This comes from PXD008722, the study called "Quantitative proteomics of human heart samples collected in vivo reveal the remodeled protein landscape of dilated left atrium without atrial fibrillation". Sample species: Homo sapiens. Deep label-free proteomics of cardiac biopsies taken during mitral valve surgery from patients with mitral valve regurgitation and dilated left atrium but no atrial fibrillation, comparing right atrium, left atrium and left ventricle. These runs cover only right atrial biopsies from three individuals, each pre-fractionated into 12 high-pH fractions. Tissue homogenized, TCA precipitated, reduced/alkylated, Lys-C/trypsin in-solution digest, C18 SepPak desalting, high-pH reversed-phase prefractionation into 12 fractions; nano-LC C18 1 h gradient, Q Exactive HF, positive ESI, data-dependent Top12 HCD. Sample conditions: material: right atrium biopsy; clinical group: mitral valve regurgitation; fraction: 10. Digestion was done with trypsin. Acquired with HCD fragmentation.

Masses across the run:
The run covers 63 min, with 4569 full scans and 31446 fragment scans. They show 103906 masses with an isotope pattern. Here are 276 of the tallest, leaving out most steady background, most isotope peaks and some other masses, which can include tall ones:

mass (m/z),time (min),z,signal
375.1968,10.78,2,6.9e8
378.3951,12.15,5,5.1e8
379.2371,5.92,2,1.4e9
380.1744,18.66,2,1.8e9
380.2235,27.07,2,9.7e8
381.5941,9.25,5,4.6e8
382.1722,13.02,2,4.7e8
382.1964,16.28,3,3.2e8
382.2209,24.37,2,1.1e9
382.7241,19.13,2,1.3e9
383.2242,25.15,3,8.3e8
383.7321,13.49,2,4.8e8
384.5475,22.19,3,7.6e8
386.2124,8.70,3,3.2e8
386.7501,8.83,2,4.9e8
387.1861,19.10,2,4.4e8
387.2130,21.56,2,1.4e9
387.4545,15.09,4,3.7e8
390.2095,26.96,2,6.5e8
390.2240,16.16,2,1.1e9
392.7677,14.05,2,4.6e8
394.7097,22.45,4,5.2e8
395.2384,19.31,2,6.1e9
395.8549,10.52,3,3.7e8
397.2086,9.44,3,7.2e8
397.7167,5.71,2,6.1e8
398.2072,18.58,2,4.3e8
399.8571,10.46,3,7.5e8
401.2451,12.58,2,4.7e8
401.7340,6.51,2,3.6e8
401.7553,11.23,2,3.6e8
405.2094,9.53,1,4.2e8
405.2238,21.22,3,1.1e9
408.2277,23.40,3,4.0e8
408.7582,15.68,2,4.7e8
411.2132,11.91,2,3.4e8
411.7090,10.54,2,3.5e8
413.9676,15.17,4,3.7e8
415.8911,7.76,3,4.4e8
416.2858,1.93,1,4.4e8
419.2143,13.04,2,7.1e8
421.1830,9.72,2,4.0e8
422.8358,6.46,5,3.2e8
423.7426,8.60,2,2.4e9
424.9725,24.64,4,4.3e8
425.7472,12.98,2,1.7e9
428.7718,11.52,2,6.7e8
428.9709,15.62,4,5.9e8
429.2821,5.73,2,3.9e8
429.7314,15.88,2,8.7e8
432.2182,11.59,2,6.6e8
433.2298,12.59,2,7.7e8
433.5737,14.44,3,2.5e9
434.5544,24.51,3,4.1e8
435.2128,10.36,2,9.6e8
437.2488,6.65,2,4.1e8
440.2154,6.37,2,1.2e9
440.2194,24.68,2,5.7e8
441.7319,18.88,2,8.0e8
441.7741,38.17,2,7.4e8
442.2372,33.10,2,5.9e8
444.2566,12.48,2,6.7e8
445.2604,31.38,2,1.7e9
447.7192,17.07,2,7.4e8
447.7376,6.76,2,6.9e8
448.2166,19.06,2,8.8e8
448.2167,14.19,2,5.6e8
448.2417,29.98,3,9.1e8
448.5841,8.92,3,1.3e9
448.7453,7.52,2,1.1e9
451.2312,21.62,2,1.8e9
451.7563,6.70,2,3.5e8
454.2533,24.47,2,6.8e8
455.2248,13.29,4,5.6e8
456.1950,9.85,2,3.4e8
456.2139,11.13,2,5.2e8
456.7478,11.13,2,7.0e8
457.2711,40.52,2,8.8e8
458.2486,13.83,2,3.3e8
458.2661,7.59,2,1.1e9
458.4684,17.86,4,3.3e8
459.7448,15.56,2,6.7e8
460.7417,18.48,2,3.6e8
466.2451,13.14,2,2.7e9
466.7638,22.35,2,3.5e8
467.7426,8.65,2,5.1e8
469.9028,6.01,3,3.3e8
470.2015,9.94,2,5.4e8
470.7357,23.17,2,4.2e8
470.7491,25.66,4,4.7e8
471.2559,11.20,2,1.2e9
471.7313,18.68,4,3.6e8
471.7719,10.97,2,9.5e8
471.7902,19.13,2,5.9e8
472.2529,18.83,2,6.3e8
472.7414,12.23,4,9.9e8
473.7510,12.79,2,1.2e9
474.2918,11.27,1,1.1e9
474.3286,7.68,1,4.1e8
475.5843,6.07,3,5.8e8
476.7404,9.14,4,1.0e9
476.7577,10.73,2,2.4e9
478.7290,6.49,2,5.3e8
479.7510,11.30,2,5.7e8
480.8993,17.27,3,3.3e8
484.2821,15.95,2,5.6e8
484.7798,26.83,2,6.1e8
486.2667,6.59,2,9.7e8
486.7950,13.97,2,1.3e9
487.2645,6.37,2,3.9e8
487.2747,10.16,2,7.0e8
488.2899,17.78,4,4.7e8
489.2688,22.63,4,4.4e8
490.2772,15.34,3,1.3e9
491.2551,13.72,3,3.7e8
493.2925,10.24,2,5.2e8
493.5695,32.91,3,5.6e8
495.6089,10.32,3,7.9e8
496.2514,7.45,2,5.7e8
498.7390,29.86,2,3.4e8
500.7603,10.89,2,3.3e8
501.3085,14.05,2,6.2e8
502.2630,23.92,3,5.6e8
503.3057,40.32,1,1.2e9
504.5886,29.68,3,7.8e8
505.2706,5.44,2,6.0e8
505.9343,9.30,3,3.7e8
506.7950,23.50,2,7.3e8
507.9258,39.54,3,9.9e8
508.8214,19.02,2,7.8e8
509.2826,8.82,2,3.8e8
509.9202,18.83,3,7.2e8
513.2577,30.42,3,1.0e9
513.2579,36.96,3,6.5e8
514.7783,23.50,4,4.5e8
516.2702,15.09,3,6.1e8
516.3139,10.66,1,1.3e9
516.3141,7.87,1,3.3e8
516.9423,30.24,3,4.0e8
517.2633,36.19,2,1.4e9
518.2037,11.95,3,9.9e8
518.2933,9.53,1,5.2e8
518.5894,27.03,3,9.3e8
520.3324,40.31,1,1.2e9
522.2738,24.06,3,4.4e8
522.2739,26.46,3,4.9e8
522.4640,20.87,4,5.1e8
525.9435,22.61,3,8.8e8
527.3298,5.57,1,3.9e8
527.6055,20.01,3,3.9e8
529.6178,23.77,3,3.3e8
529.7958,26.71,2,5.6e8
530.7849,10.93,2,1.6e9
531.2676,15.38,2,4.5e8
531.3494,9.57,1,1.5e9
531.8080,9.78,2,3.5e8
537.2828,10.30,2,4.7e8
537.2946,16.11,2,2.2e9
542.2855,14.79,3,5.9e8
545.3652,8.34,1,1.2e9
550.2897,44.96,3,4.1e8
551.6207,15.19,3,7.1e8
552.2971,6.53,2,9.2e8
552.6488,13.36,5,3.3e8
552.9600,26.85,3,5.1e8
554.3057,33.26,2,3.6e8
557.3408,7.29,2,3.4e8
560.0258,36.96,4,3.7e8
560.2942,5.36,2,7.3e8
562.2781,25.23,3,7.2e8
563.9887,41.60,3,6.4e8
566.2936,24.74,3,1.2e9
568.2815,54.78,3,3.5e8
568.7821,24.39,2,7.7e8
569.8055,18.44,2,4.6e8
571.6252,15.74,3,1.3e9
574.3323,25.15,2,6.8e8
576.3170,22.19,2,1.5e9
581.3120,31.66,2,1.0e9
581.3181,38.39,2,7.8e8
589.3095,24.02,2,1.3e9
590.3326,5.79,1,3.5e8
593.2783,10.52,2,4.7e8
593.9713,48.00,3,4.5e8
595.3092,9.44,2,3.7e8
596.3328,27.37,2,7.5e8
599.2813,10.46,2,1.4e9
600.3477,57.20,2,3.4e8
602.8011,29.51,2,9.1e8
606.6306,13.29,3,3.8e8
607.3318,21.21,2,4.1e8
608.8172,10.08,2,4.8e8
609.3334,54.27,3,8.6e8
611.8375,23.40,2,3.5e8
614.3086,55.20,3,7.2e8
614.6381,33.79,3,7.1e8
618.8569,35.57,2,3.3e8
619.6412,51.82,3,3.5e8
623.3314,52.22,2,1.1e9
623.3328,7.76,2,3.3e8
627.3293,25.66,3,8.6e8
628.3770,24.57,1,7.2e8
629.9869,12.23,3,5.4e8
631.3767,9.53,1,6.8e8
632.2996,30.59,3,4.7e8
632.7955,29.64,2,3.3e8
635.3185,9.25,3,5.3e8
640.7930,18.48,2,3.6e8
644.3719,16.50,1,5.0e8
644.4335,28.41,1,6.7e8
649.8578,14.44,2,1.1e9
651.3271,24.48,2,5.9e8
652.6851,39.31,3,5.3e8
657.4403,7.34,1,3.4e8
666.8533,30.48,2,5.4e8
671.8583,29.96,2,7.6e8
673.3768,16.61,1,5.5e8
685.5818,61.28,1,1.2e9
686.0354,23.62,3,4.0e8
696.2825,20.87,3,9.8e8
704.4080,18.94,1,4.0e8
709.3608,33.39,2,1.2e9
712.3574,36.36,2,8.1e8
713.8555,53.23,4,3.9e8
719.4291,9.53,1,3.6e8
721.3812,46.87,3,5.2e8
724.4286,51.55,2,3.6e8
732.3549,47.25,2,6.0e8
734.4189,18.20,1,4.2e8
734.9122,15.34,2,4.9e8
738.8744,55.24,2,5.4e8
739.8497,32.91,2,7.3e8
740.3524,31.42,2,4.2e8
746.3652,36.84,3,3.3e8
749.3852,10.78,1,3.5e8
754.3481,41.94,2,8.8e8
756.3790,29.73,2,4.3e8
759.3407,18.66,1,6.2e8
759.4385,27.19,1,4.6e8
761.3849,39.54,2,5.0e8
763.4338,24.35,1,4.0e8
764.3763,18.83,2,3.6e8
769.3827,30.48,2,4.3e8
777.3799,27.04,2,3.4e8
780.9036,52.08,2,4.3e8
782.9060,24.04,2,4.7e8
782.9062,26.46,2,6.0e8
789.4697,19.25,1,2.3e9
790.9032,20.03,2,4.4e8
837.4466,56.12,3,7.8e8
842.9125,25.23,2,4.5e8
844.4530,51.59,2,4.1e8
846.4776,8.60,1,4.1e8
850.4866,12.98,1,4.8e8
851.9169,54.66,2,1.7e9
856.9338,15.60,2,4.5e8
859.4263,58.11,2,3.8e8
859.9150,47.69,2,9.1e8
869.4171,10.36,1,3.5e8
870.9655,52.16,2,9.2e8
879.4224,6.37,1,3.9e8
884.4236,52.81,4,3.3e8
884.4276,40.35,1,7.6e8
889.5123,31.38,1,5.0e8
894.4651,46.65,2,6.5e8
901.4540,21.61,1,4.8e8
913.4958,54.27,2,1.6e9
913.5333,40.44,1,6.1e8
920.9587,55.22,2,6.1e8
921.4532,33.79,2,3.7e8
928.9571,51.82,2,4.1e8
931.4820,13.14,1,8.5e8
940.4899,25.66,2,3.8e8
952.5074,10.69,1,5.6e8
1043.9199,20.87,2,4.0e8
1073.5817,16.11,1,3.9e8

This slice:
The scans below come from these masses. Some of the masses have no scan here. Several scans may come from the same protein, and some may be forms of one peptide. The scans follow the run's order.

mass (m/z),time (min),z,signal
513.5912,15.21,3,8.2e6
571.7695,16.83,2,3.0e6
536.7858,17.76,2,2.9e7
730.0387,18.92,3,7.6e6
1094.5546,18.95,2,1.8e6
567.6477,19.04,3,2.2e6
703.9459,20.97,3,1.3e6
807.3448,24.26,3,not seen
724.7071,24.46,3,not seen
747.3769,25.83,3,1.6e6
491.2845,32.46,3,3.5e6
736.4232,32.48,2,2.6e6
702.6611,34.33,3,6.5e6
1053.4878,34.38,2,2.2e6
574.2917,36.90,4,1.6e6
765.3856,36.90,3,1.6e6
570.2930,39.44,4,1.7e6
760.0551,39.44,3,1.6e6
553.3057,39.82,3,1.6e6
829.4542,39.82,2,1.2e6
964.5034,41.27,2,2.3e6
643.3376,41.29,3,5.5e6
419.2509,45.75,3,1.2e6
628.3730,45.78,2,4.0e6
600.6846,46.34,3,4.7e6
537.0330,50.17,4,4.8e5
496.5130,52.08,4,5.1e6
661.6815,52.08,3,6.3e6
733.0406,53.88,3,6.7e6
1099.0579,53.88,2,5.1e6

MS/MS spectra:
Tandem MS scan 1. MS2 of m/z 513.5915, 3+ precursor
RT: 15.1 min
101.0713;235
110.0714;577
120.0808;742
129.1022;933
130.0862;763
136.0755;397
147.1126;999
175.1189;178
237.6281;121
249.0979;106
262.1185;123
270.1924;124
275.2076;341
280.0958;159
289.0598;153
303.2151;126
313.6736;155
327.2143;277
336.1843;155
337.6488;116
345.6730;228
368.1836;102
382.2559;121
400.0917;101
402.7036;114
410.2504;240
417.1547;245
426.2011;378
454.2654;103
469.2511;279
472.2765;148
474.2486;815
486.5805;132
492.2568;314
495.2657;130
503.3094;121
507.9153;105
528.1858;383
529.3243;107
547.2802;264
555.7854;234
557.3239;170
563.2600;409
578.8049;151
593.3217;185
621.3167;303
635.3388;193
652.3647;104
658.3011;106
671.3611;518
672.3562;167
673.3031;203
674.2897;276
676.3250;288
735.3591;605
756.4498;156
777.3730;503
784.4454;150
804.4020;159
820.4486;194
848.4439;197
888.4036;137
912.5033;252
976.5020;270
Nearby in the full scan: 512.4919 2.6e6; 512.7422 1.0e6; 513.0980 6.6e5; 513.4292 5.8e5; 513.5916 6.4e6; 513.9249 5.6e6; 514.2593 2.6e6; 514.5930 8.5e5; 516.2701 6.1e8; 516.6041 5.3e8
Top hit: RLGM[Oxidation]FNIQHC[Trioxidation]KK
Assignment confidence: very likely
Interpreted peaks:
101.0713: immonium Q
110.0714: immonium H
120.0808: immonium F
129.1022: y1-H2O
130.0862: y1-NH3
147.1126: y1
237.6281: b4^2
262.1185: internal FN
270.1924: b2
275.2076: y2
280.0958: internal C[Trioxidation]K
289.0598: internal HC[Trioxidation]
327.2143: b3
337.6488: y5-NH3^2
368.1836: b6^2
402.7036: y6^2
410.2504: b4-CH4SO
417.1547: internal HC[Trioxidation]K
426.2011: y3
474.2486: b4
492.2568: p-CH4SO^3
507.9153: p-NH3^3
563.2600: y4
593.3217: a5
621.3167: b5
671.3611: b6-CH4SO
674.2897: y5-NH3
735.3591: b6
784.4454: b7-CH4SO
804.4020: y6
820.4486: a7
848.4439: b7
912.5033: b8-CH4SO
976.5020: b8

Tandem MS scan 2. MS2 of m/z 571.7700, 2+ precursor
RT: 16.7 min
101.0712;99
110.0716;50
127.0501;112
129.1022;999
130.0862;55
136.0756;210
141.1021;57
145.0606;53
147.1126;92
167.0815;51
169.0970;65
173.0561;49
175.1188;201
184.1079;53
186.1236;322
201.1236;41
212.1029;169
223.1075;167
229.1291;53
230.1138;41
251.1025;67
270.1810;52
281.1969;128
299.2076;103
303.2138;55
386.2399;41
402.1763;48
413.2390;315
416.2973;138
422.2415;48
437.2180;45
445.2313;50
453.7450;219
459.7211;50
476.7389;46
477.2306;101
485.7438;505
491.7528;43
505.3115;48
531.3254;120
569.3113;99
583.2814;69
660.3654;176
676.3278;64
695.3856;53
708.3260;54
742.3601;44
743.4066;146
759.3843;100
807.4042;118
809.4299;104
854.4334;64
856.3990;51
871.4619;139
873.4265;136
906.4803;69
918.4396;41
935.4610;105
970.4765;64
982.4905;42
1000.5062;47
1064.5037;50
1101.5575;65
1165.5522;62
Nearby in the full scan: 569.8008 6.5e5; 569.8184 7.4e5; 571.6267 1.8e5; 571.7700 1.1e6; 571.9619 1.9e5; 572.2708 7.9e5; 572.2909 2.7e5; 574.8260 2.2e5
Top hit: GDPNW[Trp->Kynurenin]FM[Oxidation]KK
Assignment confidence: very likely
Interpreted peaks:
129.1022: y1-H2O
130.0862: y1-NH3
145.0606: a2
147.1126: y1
173.0561: b2
402.1763: internal PNW[Trp->Kynurenin]
422.2415: y3
437.2180: y6^2
453.7450: y7-CH4SO^2
477.2306: y7-NH3^2
485.7438: y7^2
505.3115: y4-CH4SO
569.3113: y4
695.3856: y5-CH4SO
742.3601: y5-NH3
759.3843: y5
809.4299: y6-CH4SO
856.3990: y6-NH3
873.4265: y6
906.4803: y7-CH4SO
970.4765: y7

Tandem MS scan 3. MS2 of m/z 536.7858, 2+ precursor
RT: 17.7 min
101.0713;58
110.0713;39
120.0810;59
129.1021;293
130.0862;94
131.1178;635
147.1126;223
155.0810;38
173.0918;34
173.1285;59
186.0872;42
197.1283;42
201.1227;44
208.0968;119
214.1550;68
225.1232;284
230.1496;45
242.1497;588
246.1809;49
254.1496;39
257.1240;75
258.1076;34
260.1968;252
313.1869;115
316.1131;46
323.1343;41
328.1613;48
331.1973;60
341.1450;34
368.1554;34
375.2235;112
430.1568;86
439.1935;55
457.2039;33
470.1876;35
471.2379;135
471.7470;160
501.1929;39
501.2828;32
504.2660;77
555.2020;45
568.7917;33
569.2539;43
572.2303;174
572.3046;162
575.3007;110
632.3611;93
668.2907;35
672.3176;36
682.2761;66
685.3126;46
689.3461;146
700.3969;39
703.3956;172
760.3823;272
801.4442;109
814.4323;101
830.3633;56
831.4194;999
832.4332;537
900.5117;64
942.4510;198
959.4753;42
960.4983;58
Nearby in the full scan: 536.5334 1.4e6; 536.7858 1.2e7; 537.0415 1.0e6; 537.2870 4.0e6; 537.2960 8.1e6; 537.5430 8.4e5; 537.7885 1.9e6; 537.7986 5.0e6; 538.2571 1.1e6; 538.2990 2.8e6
Top hit: LQAANAEDIK
Assignment confidence: near certain
Interpreted peaks:
101.0713: immonium Q
129.1021: y1-H2O
130.0862: y1-NH3
147.1126: y1
186.0872: internal AN
214.1550: a2
225.1232: b2-NH3
242.1497: b2
257.1240: internal AAN
260.1968: y2
313.1869: b3
316.1131: internal AED
328.1613: internal AANA
375.2235: y3
430.1568: internal NAED
471.2379: y9-H2O^2
504.2660: y4
575.3007: y5
672.3176: y6-NH3
689.3461: y6
760.3823: y7
831.4194: y8
942.4510: y9-NH3
959.4753: y9

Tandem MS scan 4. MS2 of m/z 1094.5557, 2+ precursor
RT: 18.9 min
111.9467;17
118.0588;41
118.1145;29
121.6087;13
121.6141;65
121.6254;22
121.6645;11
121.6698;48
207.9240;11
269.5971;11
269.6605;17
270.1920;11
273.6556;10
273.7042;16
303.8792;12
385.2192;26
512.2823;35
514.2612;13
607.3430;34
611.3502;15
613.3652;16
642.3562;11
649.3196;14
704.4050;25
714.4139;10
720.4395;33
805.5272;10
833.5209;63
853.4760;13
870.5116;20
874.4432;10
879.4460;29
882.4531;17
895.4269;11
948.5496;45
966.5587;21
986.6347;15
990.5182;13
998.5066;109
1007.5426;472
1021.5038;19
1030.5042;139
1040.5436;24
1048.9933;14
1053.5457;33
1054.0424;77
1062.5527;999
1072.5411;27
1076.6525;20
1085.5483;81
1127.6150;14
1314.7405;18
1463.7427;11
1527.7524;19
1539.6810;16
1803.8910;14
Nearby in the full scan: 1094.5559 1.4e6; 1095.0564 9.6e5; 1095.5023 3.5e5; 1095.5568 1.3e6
Top hit: IRDEM[Oxidation]VATEQERTPLQQK
Assignment confidence: very likely
Interpreted peaks:
270.1920: b2
385.2192: b3
514.2612: b4
613.3652: y5
714.4139: y6
870.5116: y7
1021.5038: b17^2
1062.5527: p-CH4SO^2
1085.5483: p-H2O^2
1127.6150: y9
1803.8910: y15

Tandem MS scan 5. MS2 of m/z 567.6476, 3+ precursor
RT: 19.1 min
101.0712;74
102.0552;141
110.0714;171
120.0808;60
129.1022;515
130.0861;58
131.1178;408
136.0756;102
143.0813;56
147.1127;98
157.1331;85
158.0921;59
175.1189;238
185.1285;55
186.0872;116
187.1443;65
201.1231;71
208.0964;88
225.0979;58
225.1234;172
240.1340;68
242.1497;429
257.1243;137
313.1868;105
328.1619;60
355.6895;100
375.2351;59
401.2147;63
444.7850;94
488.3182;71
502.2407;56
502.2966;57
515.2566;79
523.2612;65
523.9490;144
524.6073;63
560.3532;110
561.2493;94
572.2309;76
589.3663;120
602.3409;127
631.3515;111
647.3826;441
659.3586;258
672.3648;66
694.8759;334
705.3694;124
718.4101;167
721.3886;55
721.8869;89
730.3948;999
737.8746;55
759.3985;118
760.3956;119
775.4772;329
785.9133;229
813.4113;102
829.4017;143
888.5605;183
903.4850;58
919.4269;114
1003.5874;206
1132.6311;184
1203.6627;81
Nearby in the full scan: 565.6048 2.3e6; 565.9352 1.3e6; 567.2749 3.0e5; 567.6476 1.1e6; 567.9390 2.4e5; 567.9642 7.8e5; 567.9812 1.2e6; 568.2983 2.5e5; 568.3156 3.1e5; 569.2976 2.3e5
Against scan 3, this peptide measures about 628.36 Da heavier. The peaks in common include scan 3's b2 and b3. Moved by the same mass: that scan's y1 to 775.4772 (y7 here), y2 to 888.5605 (y8 here), y3 to 1003.5874 (y9 here), y4 to 1132.6311 (y10 here), y5 to 1203.6627 (y11 here).
Top hit: LQAANAEDIKSGKLSR
Assignment confidence: near certain
Interpreted peaks:
101.0712: immonium Q
102.0552: immonium E
143.0813: internal AA
158.0921: y1-NH3
175.1189: y1
186.0872: internal AN
201.1231: internal LS
225.1234: b2-NH3
242.1497: b2
257.1243: internal AAN
313.1868: b3
328.1619: internal AANA
375.2351: y3
444.7850: y8^2
502.2966: y9^2
560.3532: y5
602.3409: y11^2
647.3826: y6
659.3586: y12^2
694.8759: y13^2
721.3886: y14-H2O^2
721.8869: y14-NH3^2
730.3948: y14^2
775.4772: y7
785.9133: y15-NH3^2
888.5605: y8
1003.5874: y9
1132.6311: y10
1203.6627: y11

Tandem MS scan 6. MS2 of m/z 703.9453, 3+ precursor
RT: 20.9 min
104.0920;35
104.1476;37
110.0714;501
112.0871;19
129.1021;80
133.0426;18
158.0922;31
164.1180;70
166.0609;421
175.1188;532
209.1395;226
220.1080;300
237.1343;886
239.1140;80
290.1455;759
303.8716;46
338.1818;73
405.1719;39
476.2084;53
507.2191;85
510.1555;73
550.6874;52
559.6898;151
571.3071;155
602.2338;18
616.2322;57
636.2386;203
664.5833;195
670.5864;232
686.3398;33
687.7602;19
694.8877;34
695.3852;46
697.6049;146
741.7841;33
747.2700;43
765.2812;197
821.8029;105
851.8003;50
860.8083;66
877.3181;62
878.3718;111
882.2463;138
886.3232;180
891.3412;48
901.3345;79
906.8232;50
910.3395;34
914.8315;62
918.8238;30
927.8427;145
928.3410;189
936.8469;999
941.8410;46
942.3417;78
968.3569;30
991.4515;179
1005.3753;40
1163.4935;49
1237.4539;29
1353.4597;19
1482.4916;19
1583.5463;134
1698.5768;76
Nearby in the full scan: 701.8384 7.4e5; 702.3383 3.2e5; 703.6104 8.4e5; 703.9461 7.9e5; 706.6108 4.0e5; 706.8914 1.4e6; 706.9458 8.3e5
Top hit: no confident match

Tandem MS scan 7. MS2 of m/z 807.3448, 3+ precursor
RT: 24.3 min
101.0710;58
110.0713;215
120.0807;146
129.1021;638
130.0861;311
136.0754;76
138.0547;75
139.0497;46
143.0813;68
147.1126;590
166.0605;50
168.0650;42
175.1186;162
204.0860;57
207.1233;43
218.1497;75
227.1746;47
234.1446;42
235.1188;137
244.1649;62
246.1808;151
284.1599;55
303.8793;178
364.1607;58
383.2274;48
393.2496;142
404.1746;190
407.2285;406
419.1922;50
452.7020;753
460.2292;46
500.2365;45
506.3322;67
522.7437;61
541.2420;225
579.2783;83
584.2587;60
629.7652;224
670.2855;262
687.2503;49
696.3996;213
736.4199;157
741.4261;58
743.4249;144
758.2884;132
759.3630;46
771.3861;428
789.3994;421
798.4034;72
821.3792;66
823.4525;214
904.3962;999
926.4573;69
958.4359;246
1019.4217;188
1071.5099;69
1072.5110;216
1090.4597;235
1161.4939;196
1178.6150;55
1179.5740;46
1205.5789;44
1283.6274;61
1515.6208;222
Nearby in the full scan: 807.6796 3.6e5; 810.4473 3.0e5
Top hit: no confident match

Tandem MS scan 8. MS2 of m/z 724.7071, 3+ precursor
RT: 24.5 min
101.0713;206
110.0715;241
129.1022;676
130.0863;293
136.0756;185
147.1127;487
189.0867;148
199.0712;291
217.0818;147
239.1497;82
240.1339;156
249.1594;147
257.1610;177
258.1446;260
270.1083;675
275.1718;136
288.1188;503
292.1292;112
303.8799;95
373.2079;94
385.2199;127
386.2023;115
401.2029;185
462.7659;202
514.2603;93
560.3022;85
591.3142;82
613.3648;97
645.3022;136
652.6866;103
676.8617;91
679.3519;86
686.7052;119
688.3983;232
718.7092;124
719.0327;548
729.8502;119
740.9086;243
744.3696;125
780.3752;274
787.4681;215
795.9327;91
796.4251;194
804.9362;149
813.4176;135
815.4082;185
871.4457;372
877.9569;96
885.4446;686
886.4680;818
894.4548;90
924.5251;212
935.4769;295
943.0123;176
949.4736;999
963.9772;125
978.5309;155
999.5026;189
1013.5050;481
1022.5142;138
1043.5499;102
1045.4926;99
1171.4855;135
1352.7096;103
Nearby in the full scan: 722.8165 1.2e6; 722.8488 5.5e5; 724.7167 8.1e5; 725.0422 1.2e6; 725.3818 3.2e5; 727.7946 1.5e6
Against scan 4, the neutral mass is about 16.00 Da lighter. Shared peaks include scan 4's b3, b4 and y5. Moved by the same mass, divided by the ion's charge: scan 4's b17^2 to 1013.5050.
Top hit: IRDEMVATEQERTPLQQK
Assignment confidence: near certain
Interpreted peaks:
101.0713: immonium Q
129.1022: y1-H2O
130.0863: y1-NH3
147.1127: y1
257.1610: y2-H2O
258.1446: y2-NH3
275.1718: y2
385.2199: b3
386.2023: y3-NH3
401.2029: internal VATE
514.2603: b4
613.3648: y5
645.3022: b5
679.3519: y11^2
718.7092: p-H2O^3
719.0327: p-NH3^3
729.8502: b12^2
744.3696: b6
780.3752: b13^2
815.4082: b7
885.4446: b15^2
894.4548: y15^2
949.4736: b16^2
1013.5050: b17^2
1045.4926: b9

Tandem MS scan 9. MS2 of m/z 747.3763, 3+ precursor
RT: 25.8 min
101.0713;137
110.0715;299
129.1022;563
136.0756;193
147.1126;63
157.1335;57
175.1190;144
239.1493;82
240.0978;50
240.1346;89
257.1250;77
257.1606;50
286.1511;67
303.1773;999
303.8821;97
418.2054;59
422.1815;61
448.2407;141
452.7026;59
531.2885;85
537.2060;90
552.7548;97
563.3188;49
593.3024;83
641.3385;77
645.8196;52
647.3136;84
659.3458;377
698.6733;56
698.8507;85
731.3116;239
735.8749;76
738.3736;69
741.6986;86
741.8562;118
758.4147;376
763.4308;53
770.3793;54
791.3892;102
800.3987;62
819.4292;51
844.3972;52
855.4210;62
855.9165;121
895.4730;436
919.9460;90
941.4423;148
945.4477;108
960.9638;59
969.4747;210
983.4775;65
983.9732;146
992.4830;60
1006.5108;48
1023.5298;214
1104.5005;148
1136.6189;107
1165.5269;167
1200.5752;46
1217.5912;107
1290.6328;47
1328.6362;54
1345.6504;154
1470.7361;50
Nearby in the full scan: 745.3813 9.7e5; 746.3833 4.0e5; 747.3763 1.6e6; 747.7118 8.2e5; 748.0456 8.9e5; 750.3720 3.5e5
Top hit: KQQQQEGNYLQHVQLDQR
Assignment confidence: near certain
Interpreted peaks:
101.0713: immonium Q
110.0715: immonium H
136.0756: immonium Y
175.1190: y1
239.1493: b2-H2O
240.1346: b2-NH3
257.1250: internal QQ
257.1606: b2
286.1511: y2-NH3
303.1773: y2
418.2054: y3
448.2407: y7^2
531.2885: y4
552.7548: b9^2
641.3385: b5
659.3458: y5
698.8507: y11-NH3^2
735.8749: y12^2
741.6986: p-NH3^3
741.8562: b12^2
758.4147: y6
770.3793: b6
791.3892: b13^2
800.3987: y13^2
855.4210: b14^2
855.9165: y14-NH3^2
895.4730: y7
919.9460: y15-NH3^2
941.4423: b8
960.9638: b16-NH3^2
969.4747: b16^2
983.4775: y16-H2O^2
983.9732: y16-NH3^2
992.4830: y16^2
1006.5108: y8-NH3
1023.5298: y8
1104.5005: b9
1136.6189: y9
1217.5912: b10
1345.6504: b11
1470.7361: y12

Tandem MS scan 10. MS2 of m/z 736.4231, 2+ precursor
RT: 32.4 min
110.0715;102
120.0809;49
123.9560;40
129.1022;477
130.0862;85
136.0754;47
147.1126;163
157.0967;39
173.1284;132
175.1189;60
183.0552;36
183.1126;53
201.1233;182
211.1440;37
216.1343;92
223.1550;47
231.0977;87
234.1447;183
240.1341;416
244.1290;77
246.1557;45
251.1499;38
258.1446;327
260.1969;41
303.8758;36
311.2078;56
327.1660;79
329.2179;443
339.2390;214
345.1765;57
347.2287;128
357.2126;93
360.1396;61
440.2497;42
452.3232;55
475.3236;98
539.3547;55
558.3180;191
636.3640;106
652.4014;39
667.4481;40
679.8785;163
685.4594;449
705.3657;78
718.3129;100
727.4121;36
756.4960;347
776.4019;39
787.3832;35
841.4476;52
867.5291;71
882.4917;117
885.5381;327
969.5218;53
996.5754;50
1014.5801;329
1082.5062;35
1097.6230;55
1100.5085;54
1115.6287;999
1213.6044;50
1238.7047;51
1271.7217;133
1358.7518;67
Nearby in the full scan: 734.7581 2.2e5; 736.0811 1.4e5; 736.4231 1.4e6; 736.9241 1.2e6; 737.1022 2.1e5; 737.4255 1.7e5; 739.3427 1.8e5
Top hit: LSGVTEEAPLKLSK
Assignment confidence: near certain
Interpreted peaks:
129.1022: y1-H2O
130.0862: y1-NH3
147.1126: y1
157.0967: internal GV
173.1284: a2
183.1126: b2-H2O
201.1233: b2
211.1440: internal PL
216.1343: y2-H2O
231.0977: internal TE
234.1447: y2
240.1341: b3-H2O
244.1290: internal SGV
258.1446: b3
329.2179: y3-H2O
339.2390: internal PLK
345.1765: internal SGVT
347.2287: y3
357.2126: b4
360.1396: internal TEE
440.2497: b5-H2O
452.3232: internal PLKL
475.3236: y4
539.3547: internal PLKLS
558.3180: y10^2
636.3640: y12^2
667.4481: y6-H2O
679.8785: y13^2
685.4594: y6
727.4121: p-H2O^2
756.4960: y7
787.3832: b8
867.5291: y8-H2O
885.5381: y8
996.5754: y9-H2O
1014.5801: y9
1097.6230: y10-H2O
1115.6287: y10
1238.7047: b12
1271.7217: y12
1358.7518: y13

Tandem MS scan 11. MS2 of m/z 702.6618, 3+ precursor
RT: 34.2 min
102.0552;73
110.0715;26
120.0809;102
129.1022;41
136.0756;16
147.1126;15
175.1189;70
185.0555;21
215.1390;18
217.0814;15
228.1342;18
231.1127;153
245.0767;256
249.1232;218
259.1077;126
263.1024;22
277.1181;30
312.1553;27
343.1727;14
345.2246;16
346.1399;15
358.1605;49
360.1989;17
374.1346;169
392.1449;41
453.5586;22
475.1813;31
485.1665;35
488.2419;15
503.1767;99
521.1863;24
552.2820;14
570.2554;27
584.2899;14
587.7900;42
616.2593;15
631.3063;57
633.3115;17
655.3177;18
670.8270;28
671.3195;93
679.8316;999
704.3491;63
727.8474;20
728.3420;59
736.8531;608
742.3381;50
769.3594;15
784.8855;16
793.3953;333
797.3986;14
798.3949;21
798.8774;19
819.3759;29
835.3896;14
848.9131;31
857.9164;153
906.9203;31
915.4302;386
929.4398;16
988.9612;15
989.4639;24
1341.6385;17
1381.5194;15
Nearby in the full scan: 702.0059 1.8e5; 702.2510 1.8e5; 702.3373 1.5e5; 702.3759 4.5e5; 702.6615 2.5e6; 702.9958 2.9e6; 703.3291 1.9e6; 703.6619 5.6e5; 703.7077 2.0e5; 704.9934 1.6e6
Top hit: EFDELNPSAQRDAC[Carbamidomethyl]LNAR
Assignment confidence: near certain
Interpreted peaks:
102.0552: a1
120.0809: immonium F
175.1189: y1
217.0814: internal DE-CO
228.1342: internal LN
245.0767: internal DE
249.1232: a2
259.1077: b2-H2O
263.1024: internal FD
277.1181: b2
343.1727: y3-NH3
358.1605: internal DEL
360.1989: y3
374.1346: b3-H2O
392.1449: b3
488.2419: y8^2
503.1767: b4-H2O
521.1863: b4
587.7900: y10^2
616.2593: b5-H2O
631.3063: y11^2
633.3115: y5
655.3177: internal PSAQRD
670.8270: y12-H2O^2
671.3195: y12-NH3^2
679.8316: y12^2
704.3491: y6
727.8474: y13-H2O^2
736.8531: y13^2
784.8855: y14-NH3^2
793.3953: y14^2
819.3759: y7
848.9131: y15-H2O^2
857.9164: y15^2
906.9203: y16-NH3^2
915.4302: y16^2
988.9612: y17^2
989.4639: y17^2 isotope
1341.6385: y12-NH3

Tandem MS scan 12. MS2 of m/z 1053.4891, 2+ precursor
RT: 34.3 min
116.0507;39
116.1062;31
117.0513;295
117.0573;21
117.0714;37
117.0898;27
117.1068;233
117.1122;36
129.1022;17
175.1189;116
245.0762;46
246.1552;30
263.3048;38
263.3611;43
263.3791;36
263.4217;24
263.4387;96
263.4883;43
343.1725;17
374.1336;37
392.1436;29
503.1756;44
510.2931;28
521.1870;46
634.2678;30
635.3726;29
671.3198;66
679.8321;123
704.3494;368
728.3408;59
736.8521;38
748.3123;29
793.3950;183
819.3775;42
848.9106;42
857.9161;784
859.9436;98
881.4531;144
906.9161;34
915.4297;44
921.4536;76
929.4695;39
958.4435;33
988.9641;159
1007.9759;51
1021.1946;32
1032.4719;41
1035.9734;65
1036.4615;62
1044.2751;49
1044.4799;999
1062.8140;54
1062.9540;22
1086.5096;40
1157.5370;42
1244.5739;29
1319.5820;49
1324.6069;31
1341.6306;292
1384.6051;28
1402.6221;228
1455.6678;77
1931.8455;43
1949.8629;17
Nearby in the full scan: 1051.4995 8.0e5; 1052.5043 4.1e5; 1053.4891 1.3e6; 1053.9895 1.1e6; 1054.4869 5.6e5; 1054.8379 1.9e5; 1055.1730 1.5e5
Same neutral mass as scan 11, at another charge and at about the same time. Recurring here: that scan's y6, y7, y12^2, y13^2, y14^2, y15^2, y16^2 and y17^2.
Top hit: EFDELNPSAQRDAC[Carbamidomethyl]LNAR
Assignment confidence: near certain
Interpreted peaks:
175.1189: y1
245.0762: internal DE
246.1552: y2
343.1725: y3-NH3
374.1336: b3-H2O
392.1436: b3
503.1756: b4-H2O
521.1870: b4
634.2678: b5
671.3198: y12-NH3^2
679.8321: y12^2
704.3494: y6
736.8521: y13^2
748.3123: b6
793.3950: y14^2
819.3775: y7
848.9106: y15-H2O^2
857.9161: y15^2
906.9161: y16-NH3^2
915.4297: y16^2
958.4435: y8-NH3
988.9641: y17^2
1044.4799: p-H2O^2
1086.5096: y9-NH3
1157.5370: y10-NH3
1244.5739: y11-NH3
1341.6306: y12-NH3
1384.6051: b12-H2O
1402.6221: b12
1931.8455: b17

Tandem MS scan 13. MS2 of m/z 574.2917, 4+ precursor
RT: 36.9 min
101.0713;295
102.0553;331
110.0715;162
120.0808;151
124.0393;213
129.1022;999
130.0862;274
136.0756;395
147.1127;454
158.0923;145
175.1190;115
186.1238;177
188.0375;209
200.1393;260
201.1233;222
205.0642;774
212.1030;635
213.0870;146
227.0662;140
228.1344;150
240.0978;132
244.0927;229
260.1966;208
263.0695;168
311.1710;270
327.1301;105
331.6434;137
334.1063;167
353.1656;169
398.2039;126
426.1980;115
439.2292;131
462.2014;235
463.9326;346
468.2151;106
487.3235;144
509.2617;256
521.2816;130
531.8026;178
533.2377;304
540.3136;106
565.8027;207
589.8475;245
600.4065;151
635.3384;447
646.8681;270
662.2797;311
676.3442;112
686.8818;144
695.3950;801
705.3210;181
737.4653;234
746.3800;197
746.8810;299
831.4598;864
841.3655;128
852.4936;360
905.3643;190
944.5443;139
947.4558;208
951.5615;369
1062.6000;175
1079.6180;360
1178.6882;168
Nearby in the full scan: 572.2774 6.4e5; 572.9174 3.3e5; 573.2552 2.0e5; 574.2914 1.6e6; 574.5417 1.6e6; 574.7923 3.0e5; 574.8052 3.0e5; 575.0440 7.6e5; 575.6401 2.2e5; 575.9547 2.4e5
Top hit: AKM[Oxidation]DAEQDPNVQVDHLNLLK
Assignment confidence: near certain
Interpreted peaks:
101.0713: immonium Q
102.0553: immonium E
110.0715: immonium H
129.1022: y1-H2O
130.0862: y1-NH3
147.1127: y1
200.1393: b2
260.1966: y2
311.1710: internal PNV
327.1301: internal DPN
331.6434: b6^2
334.1063: internal M[Oxidation]DA
398.2039: b4-CH4SO
426.1980: internal DPNV
439.2292: internal PNVQ
462.2014: b4
463.9326: y12^3
487.3235: y4
531.8026: y9-NH3^2
533.2377: b5
540.3136: y9^2
589.8475: y10^2
600.4065: y5
646.8681: y11^2
662.2797: b6
686.8818: y12-NH3^2
695.3950: y12^2
737.4653: y6
841.3655: b8-CH4SO
852.4936: y7
905.3643: b8
951.5615: y8
1062.6000: y9-NH3
1079.6180: y9
1178.6882: y10

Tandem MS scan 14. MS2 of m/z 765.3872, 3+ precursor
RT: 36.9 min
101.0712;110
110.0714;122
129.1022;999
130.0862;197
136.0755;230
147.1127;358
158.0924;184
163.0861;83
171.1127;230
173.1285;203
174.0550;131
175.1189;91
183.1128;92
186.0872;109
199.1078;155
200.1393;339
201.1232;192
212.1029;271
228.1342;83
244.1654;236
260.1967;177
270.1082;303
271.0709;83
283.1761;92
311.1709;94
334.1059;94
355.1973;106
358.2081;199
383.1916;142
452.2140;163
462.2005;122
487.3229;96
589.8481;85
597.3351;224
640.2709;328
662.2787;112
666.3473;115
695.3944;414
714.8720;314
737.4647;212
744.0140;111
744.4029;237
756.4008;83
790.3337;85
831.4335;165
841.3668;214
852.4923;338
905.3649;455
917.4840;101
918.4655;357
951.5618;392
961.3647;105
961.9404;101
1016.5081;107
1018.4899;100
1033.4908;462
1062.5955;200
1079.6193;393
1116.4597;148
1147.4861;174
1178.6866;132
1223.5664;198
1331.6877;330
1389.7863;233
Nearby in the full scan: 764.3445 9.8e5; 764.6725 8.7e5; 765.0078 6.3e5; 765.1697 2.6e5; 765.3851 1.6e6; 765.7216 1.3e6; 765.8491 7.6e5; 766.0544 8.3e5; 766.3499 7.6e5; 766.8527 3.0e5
Same neutral mass as scan 13, in a different charge state and at about the same time. The peaks in common include scan 13's y4, y6, y7, y8, y9, y10, y10^2 and y12^2.
Top hit: AKM[Oxidation]DAEQDPNVQVDHLNLLK
Assignment confidence: near certain
Interpreted peaks:
101.0712: immonium Q
110.0714: immonium H
129.1022: y1-H2O
130.0862: y1-NH3
147.1127: y1
183.1128: b2-NH3
200.1393: b2
244.1654: y4^2
260.1967: y2
283.1761: b3-CH4SO
311.1709: internal PNV
334.1059: internal M[Oxidation]DA
462.2005: b4
487.3229: y4
589.8481: y10^2
662.2787: b6
695.3944: y12^2
737.4647: y6
790.3337: b7
841.3668: b8-CH4SO
852.4923: y7
905.3649: b8
951.5618: y8
1062.5955: y9-NH3
1079.6193: y9
1116.4597: b10
1178.6866: y10
1389.7863: y12

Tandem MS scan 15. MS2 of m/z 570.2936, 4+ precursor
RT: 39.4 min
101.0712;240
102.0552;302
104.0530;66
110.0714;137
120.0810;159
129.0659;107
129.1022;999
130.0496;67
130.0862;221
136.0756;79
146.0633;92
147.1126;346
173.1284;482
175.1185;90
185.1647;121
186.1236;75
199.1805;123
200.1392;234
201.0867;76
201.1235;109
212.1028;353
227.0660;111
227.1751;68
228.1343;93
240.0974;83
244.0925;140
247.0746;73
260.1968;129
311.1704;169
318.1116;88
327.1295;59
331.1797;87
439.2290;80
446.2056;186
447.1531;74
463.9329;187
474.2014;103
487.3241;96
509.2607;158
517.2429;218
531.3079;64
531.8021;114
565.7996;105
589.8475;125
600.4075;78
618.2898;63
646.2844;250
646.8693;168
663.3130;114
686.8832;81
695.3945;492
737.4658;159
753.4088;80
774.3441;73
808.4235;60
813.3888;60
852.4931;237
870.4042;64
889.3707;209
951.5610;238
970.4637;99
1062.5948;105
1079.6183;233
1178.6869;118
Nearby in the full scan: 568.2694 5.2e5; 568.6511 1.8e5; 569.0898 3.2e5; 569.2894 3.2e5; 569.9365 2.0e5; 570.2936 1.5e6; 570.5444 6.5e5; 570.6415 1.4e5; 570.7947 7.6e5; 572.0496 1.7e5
Relative to scan 13, the neutral mass is about 15.99 Da lighter. Recurring here: scan 13's y7, y8, y9, y10, y10^2, y11^2, y12^2 and y12^3. Shifted by that mass: scan 13's b4 to 446.2056, b5 to 517.2429, b6 to 646.2844, b8 to 889.3707.
Top hit: AKMDAEQDPNVQVDHLNLLK
Assignment confidence: near certain
Interpreted peaks:
101.0712: immonium Q
102.0552: immonium E
104.0530: immonium M
110.0714: immonium H
129.1022: y1-H2O
130.0862: y1-NH3
147.1126: y1
199.1805: internal LL-CO
200.1392: b2
201.0867: internal AE
212.1028: internal PN
227.1751: internal LL
228.1343: internal VQ
244.0925: internal QD
247.0746: internal MD
260.1968: y2
311.1704: internal PNV
318.1116: internal MDA
327.1295: internal DPN
331.1797: b3
439.2290: internal PNVQ
446.2056: b4
447.1531: internal MDAE
463.9329: y12^3
487.3241: y4
517.2429: b5
531.3079: y9-H2O^2
531.8021: y9-NH3^2
589.8475: y10^2
600.4075: y5
618.2898: a6
646.2844: b6
646.8693: y11^2
686.8832: y12-NH3^2
695.3945: y12^2
737.4658: y6
774.3441: b7
808.4235: y14-NH3^2
852.4931: y7
889.3707: b8
951.5610: y8
1062.5948: y9-NH3
1079.6183: y9
1178.6869: y10

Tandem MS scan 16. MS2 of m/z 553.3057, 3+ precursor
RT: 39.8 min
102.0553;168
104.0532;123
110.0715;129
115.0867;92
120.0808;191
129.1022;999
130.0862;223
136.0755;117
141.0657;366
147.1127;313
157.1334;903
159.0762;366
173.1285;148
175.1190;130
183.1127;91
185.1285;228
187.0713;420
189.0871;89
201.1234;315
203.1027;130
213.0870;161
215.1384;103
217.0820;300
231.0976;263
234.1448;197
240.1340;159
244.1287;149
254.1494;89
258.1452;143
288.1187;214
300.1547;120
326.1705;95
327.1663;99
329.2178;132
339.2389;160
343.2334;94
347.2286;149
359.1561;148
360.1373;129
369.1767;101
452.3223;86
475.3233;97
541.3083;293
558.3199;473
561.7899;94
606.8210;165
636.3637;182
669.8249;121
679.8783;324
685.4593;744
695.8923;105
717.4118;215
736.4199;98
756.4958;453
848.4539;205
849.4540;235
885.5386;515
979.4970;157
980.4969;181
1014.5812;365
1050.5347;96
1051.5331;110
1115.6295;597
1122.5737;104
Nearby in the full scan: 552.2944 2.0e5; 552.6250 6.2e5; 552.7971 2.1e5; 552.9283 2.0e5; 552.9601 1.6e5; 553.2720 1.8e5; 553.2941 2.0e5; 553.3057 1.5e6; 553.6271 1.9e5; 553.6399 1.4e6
Compared with scan 10, this peptide measures about 186.06 Da heavier. Recurring here: that scan's y6, y7, y8, y9, y10, y10^2, y12^2 and y13^2.
Top hit: ADLSGVTEEAPLKLSK
Assignment confidence: near certain
Interpreted peaks:
102.0553: immonium E
129.1022: y1-H2O
130.0862: y1-NH3
147.1127: y1
159.0762: a2
173.1285: internal LS-CO
183.1127: internal LS-H2O
187.0713: b2
201.1234: internal LS
203.1027: internal TE-CO
213.0870: internal TE-H2O
231.0976: internal TE
234.1448: y2
240.1340: internal LSG-H2O
244.1287: internal SGV
258.1452: internal LSG
300.1547: b3
329.2178: y3-H2O
339.2389: internal PLK
343.2334: y6^2
347.2286: y3
360.1373: internal TEE
369.1767: b4-H2O
452.3223: internal PLKL
475.3233: y4
558.3199: y10^2
636.3637: y12^2
679.8783: y13^2
685.4593: y6
736.4199: y14^2
756.4958: y7
885.5386: y8
1014.5812: y9
1115.6295: y10

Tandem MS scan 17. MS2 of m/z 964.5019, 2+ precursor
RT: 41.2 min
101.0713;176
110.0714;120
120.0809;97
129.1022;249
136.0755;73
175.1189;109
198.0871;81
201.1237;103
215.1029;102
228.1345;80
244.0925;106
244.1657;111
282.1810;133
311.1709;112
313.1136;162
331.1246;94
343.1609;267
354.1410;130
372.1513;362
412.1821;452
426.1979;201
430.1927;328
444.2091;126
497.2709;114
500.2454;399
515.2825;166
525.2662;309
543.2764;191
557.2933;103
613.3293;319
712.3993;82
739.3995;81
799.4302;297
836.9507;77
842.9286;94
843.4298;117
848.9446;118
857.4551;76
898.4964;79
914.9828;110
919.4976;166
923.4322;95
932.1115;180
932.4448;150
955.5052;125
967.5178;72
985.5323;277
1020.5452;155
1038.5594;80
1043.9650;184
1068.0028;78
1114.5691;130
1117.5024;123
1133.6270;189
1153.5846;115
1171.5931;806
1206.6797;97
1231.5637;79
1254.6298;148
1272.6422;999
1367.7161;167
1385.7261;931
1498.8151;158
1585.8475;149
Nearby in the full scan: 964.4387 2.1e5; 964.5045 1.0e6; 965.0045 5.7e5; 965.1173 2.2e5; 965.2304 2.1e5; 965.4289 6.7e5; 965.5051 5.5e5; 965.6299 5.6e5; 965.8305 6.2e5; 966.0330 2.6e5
Top hit: VDQSILTGESVSVIKHTD
Assignment confidence: near certain
Interpreted peaks:
101.0713: immonium Q
110.0714: immonium H
201.1237: internal SI
215.1029: b2
244.0925: internal DQ
313.1136: internal DQS-H2O
331.1246: internal DQS
343.1609: b3
354.1410: y3-H2O
372.1513: y3
412.1821: b4-H2O
430.1927: b4
444.2091: internal DQSI
500.2454: y4
515.2825: a5
525.2662: b5-H2O
543.2764: b5
613.3293: y5
712.3993: y6
739.3995: b7-H2O
799.4302: y7
848.9446: y16-NH3^2
857.4551: y16^2
898.4964: y8
955.5052: p-H2O^2
967.5178: y9-H2O
985.5323: y9
1114.5691: y10
1153.5846: y11-H2O
1171.5931: y11
1254.6298: y12-H2O
1272.6422: y12
1367.7161: y13-H2O
1385.7261: y13
1498.8151: y14
1585.8475: y15

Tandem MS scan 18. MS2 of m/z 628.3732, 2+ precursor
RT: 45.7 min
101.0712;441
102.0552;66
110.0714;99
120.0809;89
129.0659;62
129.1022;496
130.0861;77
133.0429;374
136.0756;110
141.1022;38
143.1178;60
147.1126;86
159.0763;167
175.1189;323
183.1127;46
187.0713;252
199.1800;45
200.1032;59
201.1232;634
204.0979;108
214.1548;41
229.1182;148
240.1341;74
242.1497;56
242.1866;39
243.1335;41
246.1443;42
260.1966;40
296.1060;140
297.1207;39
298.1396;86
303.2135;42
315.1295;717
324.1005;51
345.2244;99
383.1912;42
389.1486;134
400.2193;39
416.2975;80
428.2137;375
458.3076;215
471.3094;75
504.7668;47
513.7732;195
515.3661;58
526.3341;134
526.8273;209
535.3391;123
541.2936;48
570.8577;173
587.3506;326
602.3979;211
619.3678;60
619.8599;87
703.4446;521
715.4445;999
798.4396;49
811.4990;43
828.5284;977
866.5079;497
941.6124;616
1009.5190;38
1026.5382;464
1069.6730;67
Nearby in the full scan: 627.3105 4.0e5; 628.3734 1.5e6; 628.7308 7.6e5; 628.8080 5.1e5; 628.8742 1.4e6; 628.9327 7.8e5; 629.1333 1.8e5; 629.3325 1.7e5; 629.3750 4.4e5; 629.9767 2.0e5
Top hit: DAQLIKELGLR
Assignment confidence: near certain
Interpreted peaks:
101.0712: immonium Q
102.0552: immonium E
159.0763: a2
175.1189: y1
187.0713: b2
200.1032: internal AQ
214.1548: internal QL-CO
242.1497: internal QL
242.1866: internal IK
243.1335: internal EL
297.1207: b3-H2O
315.1295: b3
345.2244: y3
400.2193: a4
428.2137: b4
458.3076: y4
471.3094: y8^2
526.3341: y9-H2O^2
526.8273: y9-NH3^2
535.3391: y9^2
541.2936: b5
570.8577: y10^2
587.3506: y5
619.3678: p-H2O^2
619.8599: p-NH3^2
715.4445: y6
798.4396: b7
811.4990: y7-NH3
828.5284: y7
941.6124: y8
1069.6730: y9

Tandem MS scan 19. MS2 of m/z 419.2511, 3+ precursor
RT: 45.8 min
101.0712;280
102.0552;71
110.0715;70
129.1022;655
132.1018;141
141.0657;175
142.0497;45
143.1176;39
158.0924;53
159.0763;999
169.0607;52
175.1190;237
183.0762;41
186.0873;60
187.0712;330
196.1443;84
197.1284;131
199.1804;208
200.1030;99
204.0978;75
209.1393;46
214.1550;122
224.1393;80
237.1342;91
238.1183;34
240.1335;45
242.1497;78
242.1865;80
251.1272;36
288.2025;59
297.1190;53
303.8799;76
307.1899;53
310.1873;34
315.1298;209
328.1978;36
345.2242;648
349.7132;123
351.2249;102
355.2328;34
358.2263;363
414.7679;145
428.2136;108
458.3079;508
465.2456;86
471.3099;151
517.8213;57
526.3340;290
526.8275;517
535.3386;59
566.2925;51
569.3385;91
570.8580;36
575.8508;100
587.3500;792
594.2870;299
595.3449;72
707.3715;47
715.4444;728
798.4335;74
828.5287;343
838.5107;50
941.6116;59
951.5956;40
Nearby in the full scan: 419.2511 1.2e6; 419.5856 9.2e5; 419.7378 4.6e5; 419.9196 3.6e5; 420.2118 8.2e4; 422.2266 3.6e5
Same neutral mass as scan 18, at another charge and at about the same time. Recurring here: scan 18's y4, y5, y6, y7, y8, y8^2, y9^2 and y10^2.
Top hit: DAQLIKELGLR
Assignment confidence: near certain
Interpreted peaks:
101.0712: immonium Q
102.0552: immonium E
158.0924: y1-NH3
159.0763: a2
169.0607: b2-H2O
175.1190: y1
187.0712: b2
200.1030: internal AQ
214.1550: internal QL-CO
242.1497: internal QL
242.1865: internal IK
288.2025: y2
297.1190: b3-H2O
315.1298: b3
328.1978: y3-NH3
345.2242: y3
349.7132: y6-NH3^2
355.2328: internal QLI
358.2263: y6^2
414.7679: y7^2
428.2136: b4
458.3079: y4
471.3099: y8^2
526.3340: y9-H2O^2
526.8275: y9-NH3^2
535.3386: y9^2
569.3385: y5-H2O
570.8580: y10^2
587.3500: y5
715.4444: y6
798.4335: b7
828.5287: y7
941.6116: y8

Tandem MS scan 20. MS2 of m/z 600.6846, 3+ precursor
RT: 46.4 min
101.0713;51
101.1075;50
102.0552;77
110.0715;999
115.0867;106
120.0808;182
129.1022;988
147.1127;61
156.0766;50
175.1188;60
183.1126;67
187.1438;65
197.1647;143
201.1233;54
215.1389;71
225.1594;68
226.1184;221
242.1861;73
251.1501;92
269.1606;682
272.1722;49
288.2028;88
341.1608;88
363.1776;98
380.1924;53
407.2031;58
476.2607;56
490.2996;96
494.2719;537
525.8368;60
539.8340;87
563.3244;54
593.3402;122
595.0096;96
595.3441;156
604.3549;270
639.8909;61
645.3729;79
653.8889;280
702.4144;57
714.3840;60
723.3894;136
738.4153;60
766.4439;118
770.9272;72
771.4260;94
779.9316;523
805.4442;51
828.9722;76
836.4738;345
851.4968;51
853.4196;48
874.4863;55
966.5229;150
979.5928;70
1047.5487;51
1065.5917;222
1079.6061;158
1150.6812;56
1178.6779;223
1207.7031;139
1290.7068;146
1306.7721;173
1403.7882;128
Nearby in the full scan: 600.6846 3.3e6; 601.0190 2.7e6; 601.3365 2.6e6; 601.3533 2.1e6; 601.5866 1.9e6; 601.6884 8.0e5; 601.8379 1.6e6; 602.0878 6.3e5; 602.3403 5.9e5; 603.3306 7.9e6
Top hit: KLLERLPEVEVPQHL
Assignment confidence: near certain
Interpreted peaks:
101.0713: immonium Q
101.1075: a1
102.0552: immonium E
110.0715: immonium H
225.1594: b2-NH3
226.1184: internal PQ
242.1861: b2
251.1501: y2-H2O
269.1606: y2
363.1776: internal PQH
380.1924: y3-NH3
476.2607: y4-H2O
490.2996: b8^2
494.2719: y4
539.8340: b9^2
593.3402: y5
595.0096: p-NH3^3
595.3441: b10-H2O^2
604.3549: b10^2
645.3729: b11-NH3^2
653.8889: b11^2
702.4144: b12^2
714.3840: y12-H2O^2
723.3894: y12^2
766.4439: b13^2
770.9272: y13-H2O^2
771.4260: y13-NH3^2
779.9316: y13^2
836.4738: y14^2
979.5928: b8
1047.5487: y9
1207.7031: b10
1306.7721: b11

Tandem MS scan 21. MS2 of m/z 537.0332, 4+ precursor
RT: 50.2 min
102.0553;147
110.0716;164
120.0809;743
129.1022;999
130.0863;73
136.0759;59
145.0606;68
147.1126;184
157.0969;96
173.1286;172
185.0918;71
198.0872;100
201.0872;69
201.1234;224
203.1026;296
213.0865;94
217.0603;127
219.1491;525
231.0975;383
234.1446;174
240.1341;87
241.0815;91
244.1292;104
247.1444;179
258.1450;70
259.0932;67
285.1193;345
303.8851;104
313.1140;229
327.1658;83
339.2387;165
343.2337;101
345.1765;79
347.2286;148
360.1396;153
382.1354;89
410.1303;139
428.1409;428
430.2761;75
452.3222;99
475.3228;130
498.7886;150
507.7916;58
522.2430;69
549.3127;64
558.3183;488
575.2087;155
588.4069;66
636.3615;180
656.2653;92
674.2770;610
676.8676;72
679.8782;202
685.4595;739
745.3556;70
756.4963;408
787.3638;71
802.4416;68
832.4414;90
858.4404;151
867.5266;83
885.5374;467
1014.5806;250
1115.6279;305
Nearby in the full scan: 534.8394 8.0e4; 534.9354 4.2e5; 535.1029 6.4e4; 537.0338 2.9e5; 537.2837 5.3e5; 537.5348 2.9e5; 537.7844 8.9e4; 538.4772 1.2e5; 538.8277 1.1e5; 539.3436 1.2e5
Compared with scan 16, this peptide measures about 487.21 Da heavier. Recurring here: that scan's y6^2, y7, y8, y9, y10, y10^2, y12^2 and y13^2. Shifted by that mass: scan 16's b2 to 674.2770 (b7 here), b3 to 787.3638 (b8 here).
Top hit: VFSN[Ammonia-loss]GADLSGVTEEAPLKLSK
Assignment confidence: likely
Interpreted peaks:
102.0553: immonium E
120.0809: immonium F
129.1022: y1-H2O
130.0863: y1-NH3
145.0606: internal SG
147.1126: y1
157.0969: internal GV
173.1286: internal LS-CO
201.0872: internal EA
201.1234: internal LS
203.1026: internal TE-CO
213.0865: internal TE-H2O
219.1491: a2
231.0975: internal TE
234.1446: y2
240.1341: internal LSG-H2O
241.0815: internal EE-H2O
244.1292: internal SGV
247.1444: b2
258.1450: internal LSG
259.0932: internal EE
313.1140: internal SN[Ammonia-loss]GA
339.2387: internal PLK
343.2337: y6^2
345.1765: internal SGVT
347.2286: y3
360.1396: internal TEE
452.3222: internal PLKL
475.3228: y4
498.7886: y9-H2O^2
507.7916: y9^2
549.3127: y10-H2O^2
558.3183: y10^2
588.4069: y5
636.3615: y12^2
656.2653: b7-H2O
674.2770: b7
679.8782: y13^2
685.4595: y6
756.4963: y7
787.3638: b8
867.5266: y8-H2O
885.5374: y8
1014.5806: y9
1115.6279: y10

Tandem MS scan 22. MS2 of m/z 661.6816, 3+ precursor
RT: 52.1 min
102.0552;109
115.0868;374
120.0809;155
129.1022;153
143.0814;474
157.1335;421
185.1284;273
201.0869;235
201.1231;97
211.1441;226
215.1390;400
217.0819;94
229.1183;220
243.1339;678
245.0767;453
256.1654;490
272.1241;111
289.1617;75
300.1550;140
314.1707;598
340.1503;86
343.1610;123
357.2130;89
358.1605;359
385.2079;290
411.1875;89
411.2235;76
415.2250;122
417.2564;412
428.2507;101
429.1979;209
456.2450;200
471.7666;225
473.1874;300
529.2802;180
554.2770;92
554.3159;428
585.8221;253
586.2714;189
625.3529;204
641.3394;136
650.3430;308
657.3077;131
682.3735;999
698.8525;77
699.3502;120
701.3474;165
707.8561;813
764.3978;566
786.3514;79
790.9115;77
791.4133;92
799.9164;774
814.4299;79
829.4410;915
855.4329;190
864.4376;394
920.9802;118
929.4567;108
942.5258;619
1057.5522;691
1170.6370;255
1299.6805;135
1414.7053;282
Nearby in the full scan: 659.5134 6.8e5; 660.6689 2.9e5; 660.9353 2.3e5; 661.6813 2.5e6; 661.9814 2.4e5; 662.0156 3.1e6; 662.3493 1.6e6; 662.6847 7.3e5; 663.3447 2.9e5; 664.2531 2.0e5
Top hit: AALEAIDELDLFGAHGGRK
Assignment confidence: near certain
Interpreted peaks:
102.0552: immonium E
115.0868: a2
120.0809: immonium F
129.1022: y1-H2O
143.0814: b2
157.1335: internal AL-CO
185.1284: internal AL
201.0869: internal EA
201.1231: internal ID-CO
215.1390: internal LE-CO
217.0819: internal DE-CO
229.1183: internal ID
243.1339: internal LE
245.0767: internal DE
256.1654: b3
300.1550: internal AID
314.1707: internal ALE
340.1503: internal IDE-H2O
357.2130: a4
358.1605: internal IDE
385.2079: b4
415.2250: y8^2
417.2564: y4
428.2507: a5
429.1979: internal EAID
456.2450: b5
471.7666: y9^2
473.1874: internal DELD
529.2802: y10^2
554.3159: y5
585.8221: y11^2
625.3529: y6
641.3394: y12-H2O^2
650.3430: y12^2
682.3735: y7
698.8525: y13-H2O^2
699.3502: y13-NH3^2
707.8561: y13^2
764.3978: y14^2
790.9115: y15-H2O^2
791.4133: y15-H2O^2 isotope
799.9164: y15^2
829.4410: y8
855.4329: y16-H2O^2
864.4376: y16^2
920.9802: y17^2
942.5258: y9
1057.5522: y10
1170.6370: y11
1299.6805: y12
1414.7053: y13

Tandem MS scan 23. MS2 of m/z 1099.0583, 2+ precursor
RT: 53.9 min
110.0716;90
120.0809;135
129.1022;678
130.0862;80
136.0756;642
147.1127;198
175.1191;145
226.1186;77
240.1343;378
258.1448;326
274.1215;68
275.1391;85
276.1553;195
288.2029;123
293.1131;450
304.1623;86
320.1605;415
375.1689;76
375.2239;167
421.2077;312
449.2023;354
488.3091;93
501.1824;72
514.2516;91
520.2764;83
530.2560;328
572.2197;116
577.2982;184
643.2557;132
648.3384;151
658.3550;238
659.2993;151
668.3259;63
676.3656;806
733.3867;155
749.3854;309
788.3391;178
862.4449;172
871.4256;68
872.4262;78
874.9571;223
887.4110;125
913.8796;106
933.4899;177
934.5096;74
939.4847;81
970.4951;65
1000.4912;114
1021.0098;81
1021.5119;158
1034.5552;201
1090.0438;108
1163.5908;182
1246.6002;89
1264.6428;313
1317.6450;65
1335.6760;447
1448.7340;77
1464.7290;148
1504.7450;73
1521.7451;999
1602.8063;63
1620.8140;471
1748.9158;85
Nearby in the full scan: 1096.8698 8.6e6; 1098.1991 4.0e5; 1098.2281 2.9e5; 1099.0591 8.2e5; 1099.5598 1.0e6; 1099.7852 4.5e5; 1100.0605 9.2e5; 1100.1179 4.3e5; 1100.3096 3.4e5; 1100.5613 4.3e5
Top hit: GVYEKVGEATETALTC[Carbamidomethyl]LVEK
Assignment confidence: near certain
Interpreted peaks:
129.1022: a2
130.0862: y1-NH3
136.0756: immonium Y
147.1127: y1
258.1448: y2-H2O
274.1215: internal C[Carbamidomethyl]L
276.1553: y2
293.1131: internal YE
320.1605: b3
375.1689: internal LTC[Carbamidomethyl]
375.2239: y3
421.2077: a4
449.2023: b4
488.3091: y4
520.2764: internal VYEK
577.2982: b5
648.3384: y5
658.3550: b6-H2O
668.3259: b13^2
676.3656: b6
733.3867: b7
749.3854: y6
874.9571: y16^2
939.4847: y17^2
1021.0098: y18^2
1021.5119: y18^2 isotope
1034.5552: y9
1090.0438: p-H2O^2
1163.5908: y10
1246.6002: b12-H2O
1264.6428: y11
1335.6760: y12
1448.7340: b14
1464.7290: y13
1521.7451: y14
1602.8063: y15-H2O
1620.8140: y15
1748.9158: y16

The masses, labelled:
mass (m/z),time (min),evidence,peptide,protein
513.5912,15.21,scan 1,RLGM[Oxidation]FNIQHC[Trioxidation]KK,SERPINA1
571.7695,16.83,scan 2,GDPNW[Trp->Kynurenin]FM[Oxidation]KK,TAGLN
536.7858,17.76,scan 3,LQAANAEDIK,NUCB1
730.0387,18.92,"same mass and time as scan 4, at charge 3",IRDEM[Oxidation]VATEQERTPLQQK,ATP2A2
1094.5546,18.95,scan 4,IRDEM[Oxidation]VATEQERTPLQQK,ATP2A2
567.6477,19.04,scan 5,LQAANAEDIKSGKLSR,NUCB1
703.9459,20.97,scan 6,unlabelled,-
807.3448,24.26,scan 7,unlabelled,-
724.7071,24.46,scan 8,IRDEMVATEQERTPLQQK,ATP2A2
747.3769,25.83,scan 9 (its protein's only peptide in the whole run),KQQQQEGNYLQHVQLDQR,RBCK1 (rests on one peptide)
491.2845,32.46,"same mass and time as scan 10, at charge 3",LSGVTEEAPLKLSK,SERPINA1
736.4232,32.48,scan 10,LSGVTEEAPLKLSK,SERPINA1
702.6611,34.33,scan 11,EFDELNPSAQRDAC[Carbamidomethyl]LNAR,ATP2A2
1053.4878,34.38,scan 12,EFDELNPSAQRDAC[Carbamidomethyl]LNAR,ATP2A2
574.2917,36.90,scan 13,AKM[Oxidation]DAEQDPNVQVDHLNLLK,NUCB1
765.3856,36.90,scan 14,AKM[Oxidation]DAEQDPNVQVDHLNLLK,NUCB1
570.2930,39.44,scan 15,AKMDAEQDPNVQVDHLNLLK,NUCB1
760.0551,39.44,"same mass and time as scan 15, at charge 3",AKMDAEQDPNVQVDHLNLLK,NUCB1
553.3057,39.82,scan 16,ADLSGVTEEAPLKLSK,SERPINA1
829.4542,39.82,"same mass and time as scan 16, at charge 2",ADLSGVTEEAPLKLSK,SERPINA1
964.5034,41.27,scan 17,VDQSILTGESVSVIKHTD,ATP2A2
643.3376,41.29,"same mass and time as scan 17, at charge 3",VDQSILTGESVSVIKHTD,ATP2A2
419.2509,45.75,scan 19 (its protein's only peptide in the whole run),DAQLIKELGLR,ETHE1 (rests on one peptide)
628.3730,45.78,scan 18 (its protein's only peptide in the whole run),DAQLIKELGLR,ETHE1 (rests on one peptide)
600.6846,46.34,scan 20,KLLERLPEVEVPQHL,NUCB1
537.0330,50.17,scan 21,VFSN[Ammonia-loss]GADLSGVTEEAPLKLSK (uncertain),"SERPINA1, if the peptide is right"
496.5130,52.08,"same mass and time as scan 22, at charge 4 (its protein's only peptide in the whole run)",AALEAIDELDLFGAHGGRK,PHKA2 (rests on one peptide)
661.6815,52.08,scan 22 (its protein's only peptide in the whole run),AALEAIDELDLFGAHGGRK,PHKA2 (rests on one peptide)
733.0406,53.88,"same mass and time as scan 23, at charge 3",GVYEKVGEATETALTC[Carbamidomethyl]LVEK,ATP2A2 (or a close relative)
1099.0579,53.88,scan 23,GVYEKVGEATETALTC[Carbamidomethyl]LVEK,ATP2A2 (or a close relative)

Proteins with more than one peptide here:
- Scans 1, 10 and 16: 3 peptides of Alpha-1-antitrypsin (SERPINA1, P01009). These scans cover residues 247-258 and 340-355 of its 418 residues. Scan 21 may belong here too.
- Scans 3, 5, 13, 14, 15 and 20: 4 peptides of Nucleobindin-1 (NUCB1, Q02818). These scans cover residues 72-87, 117-136 and 447-461 of its 461 residues.
- Scans 4, 8, 11, 12, 17 and 23: 4 peptides of Sarcoplasmic/endoplasmic reticulum calcium ATPase 2 (ATP2A2, P16615). These scans cover residues 175-192, 235-252, 432-451 and 656-673 of its 1042 residues. 1 of the peptides could also come from a close relative.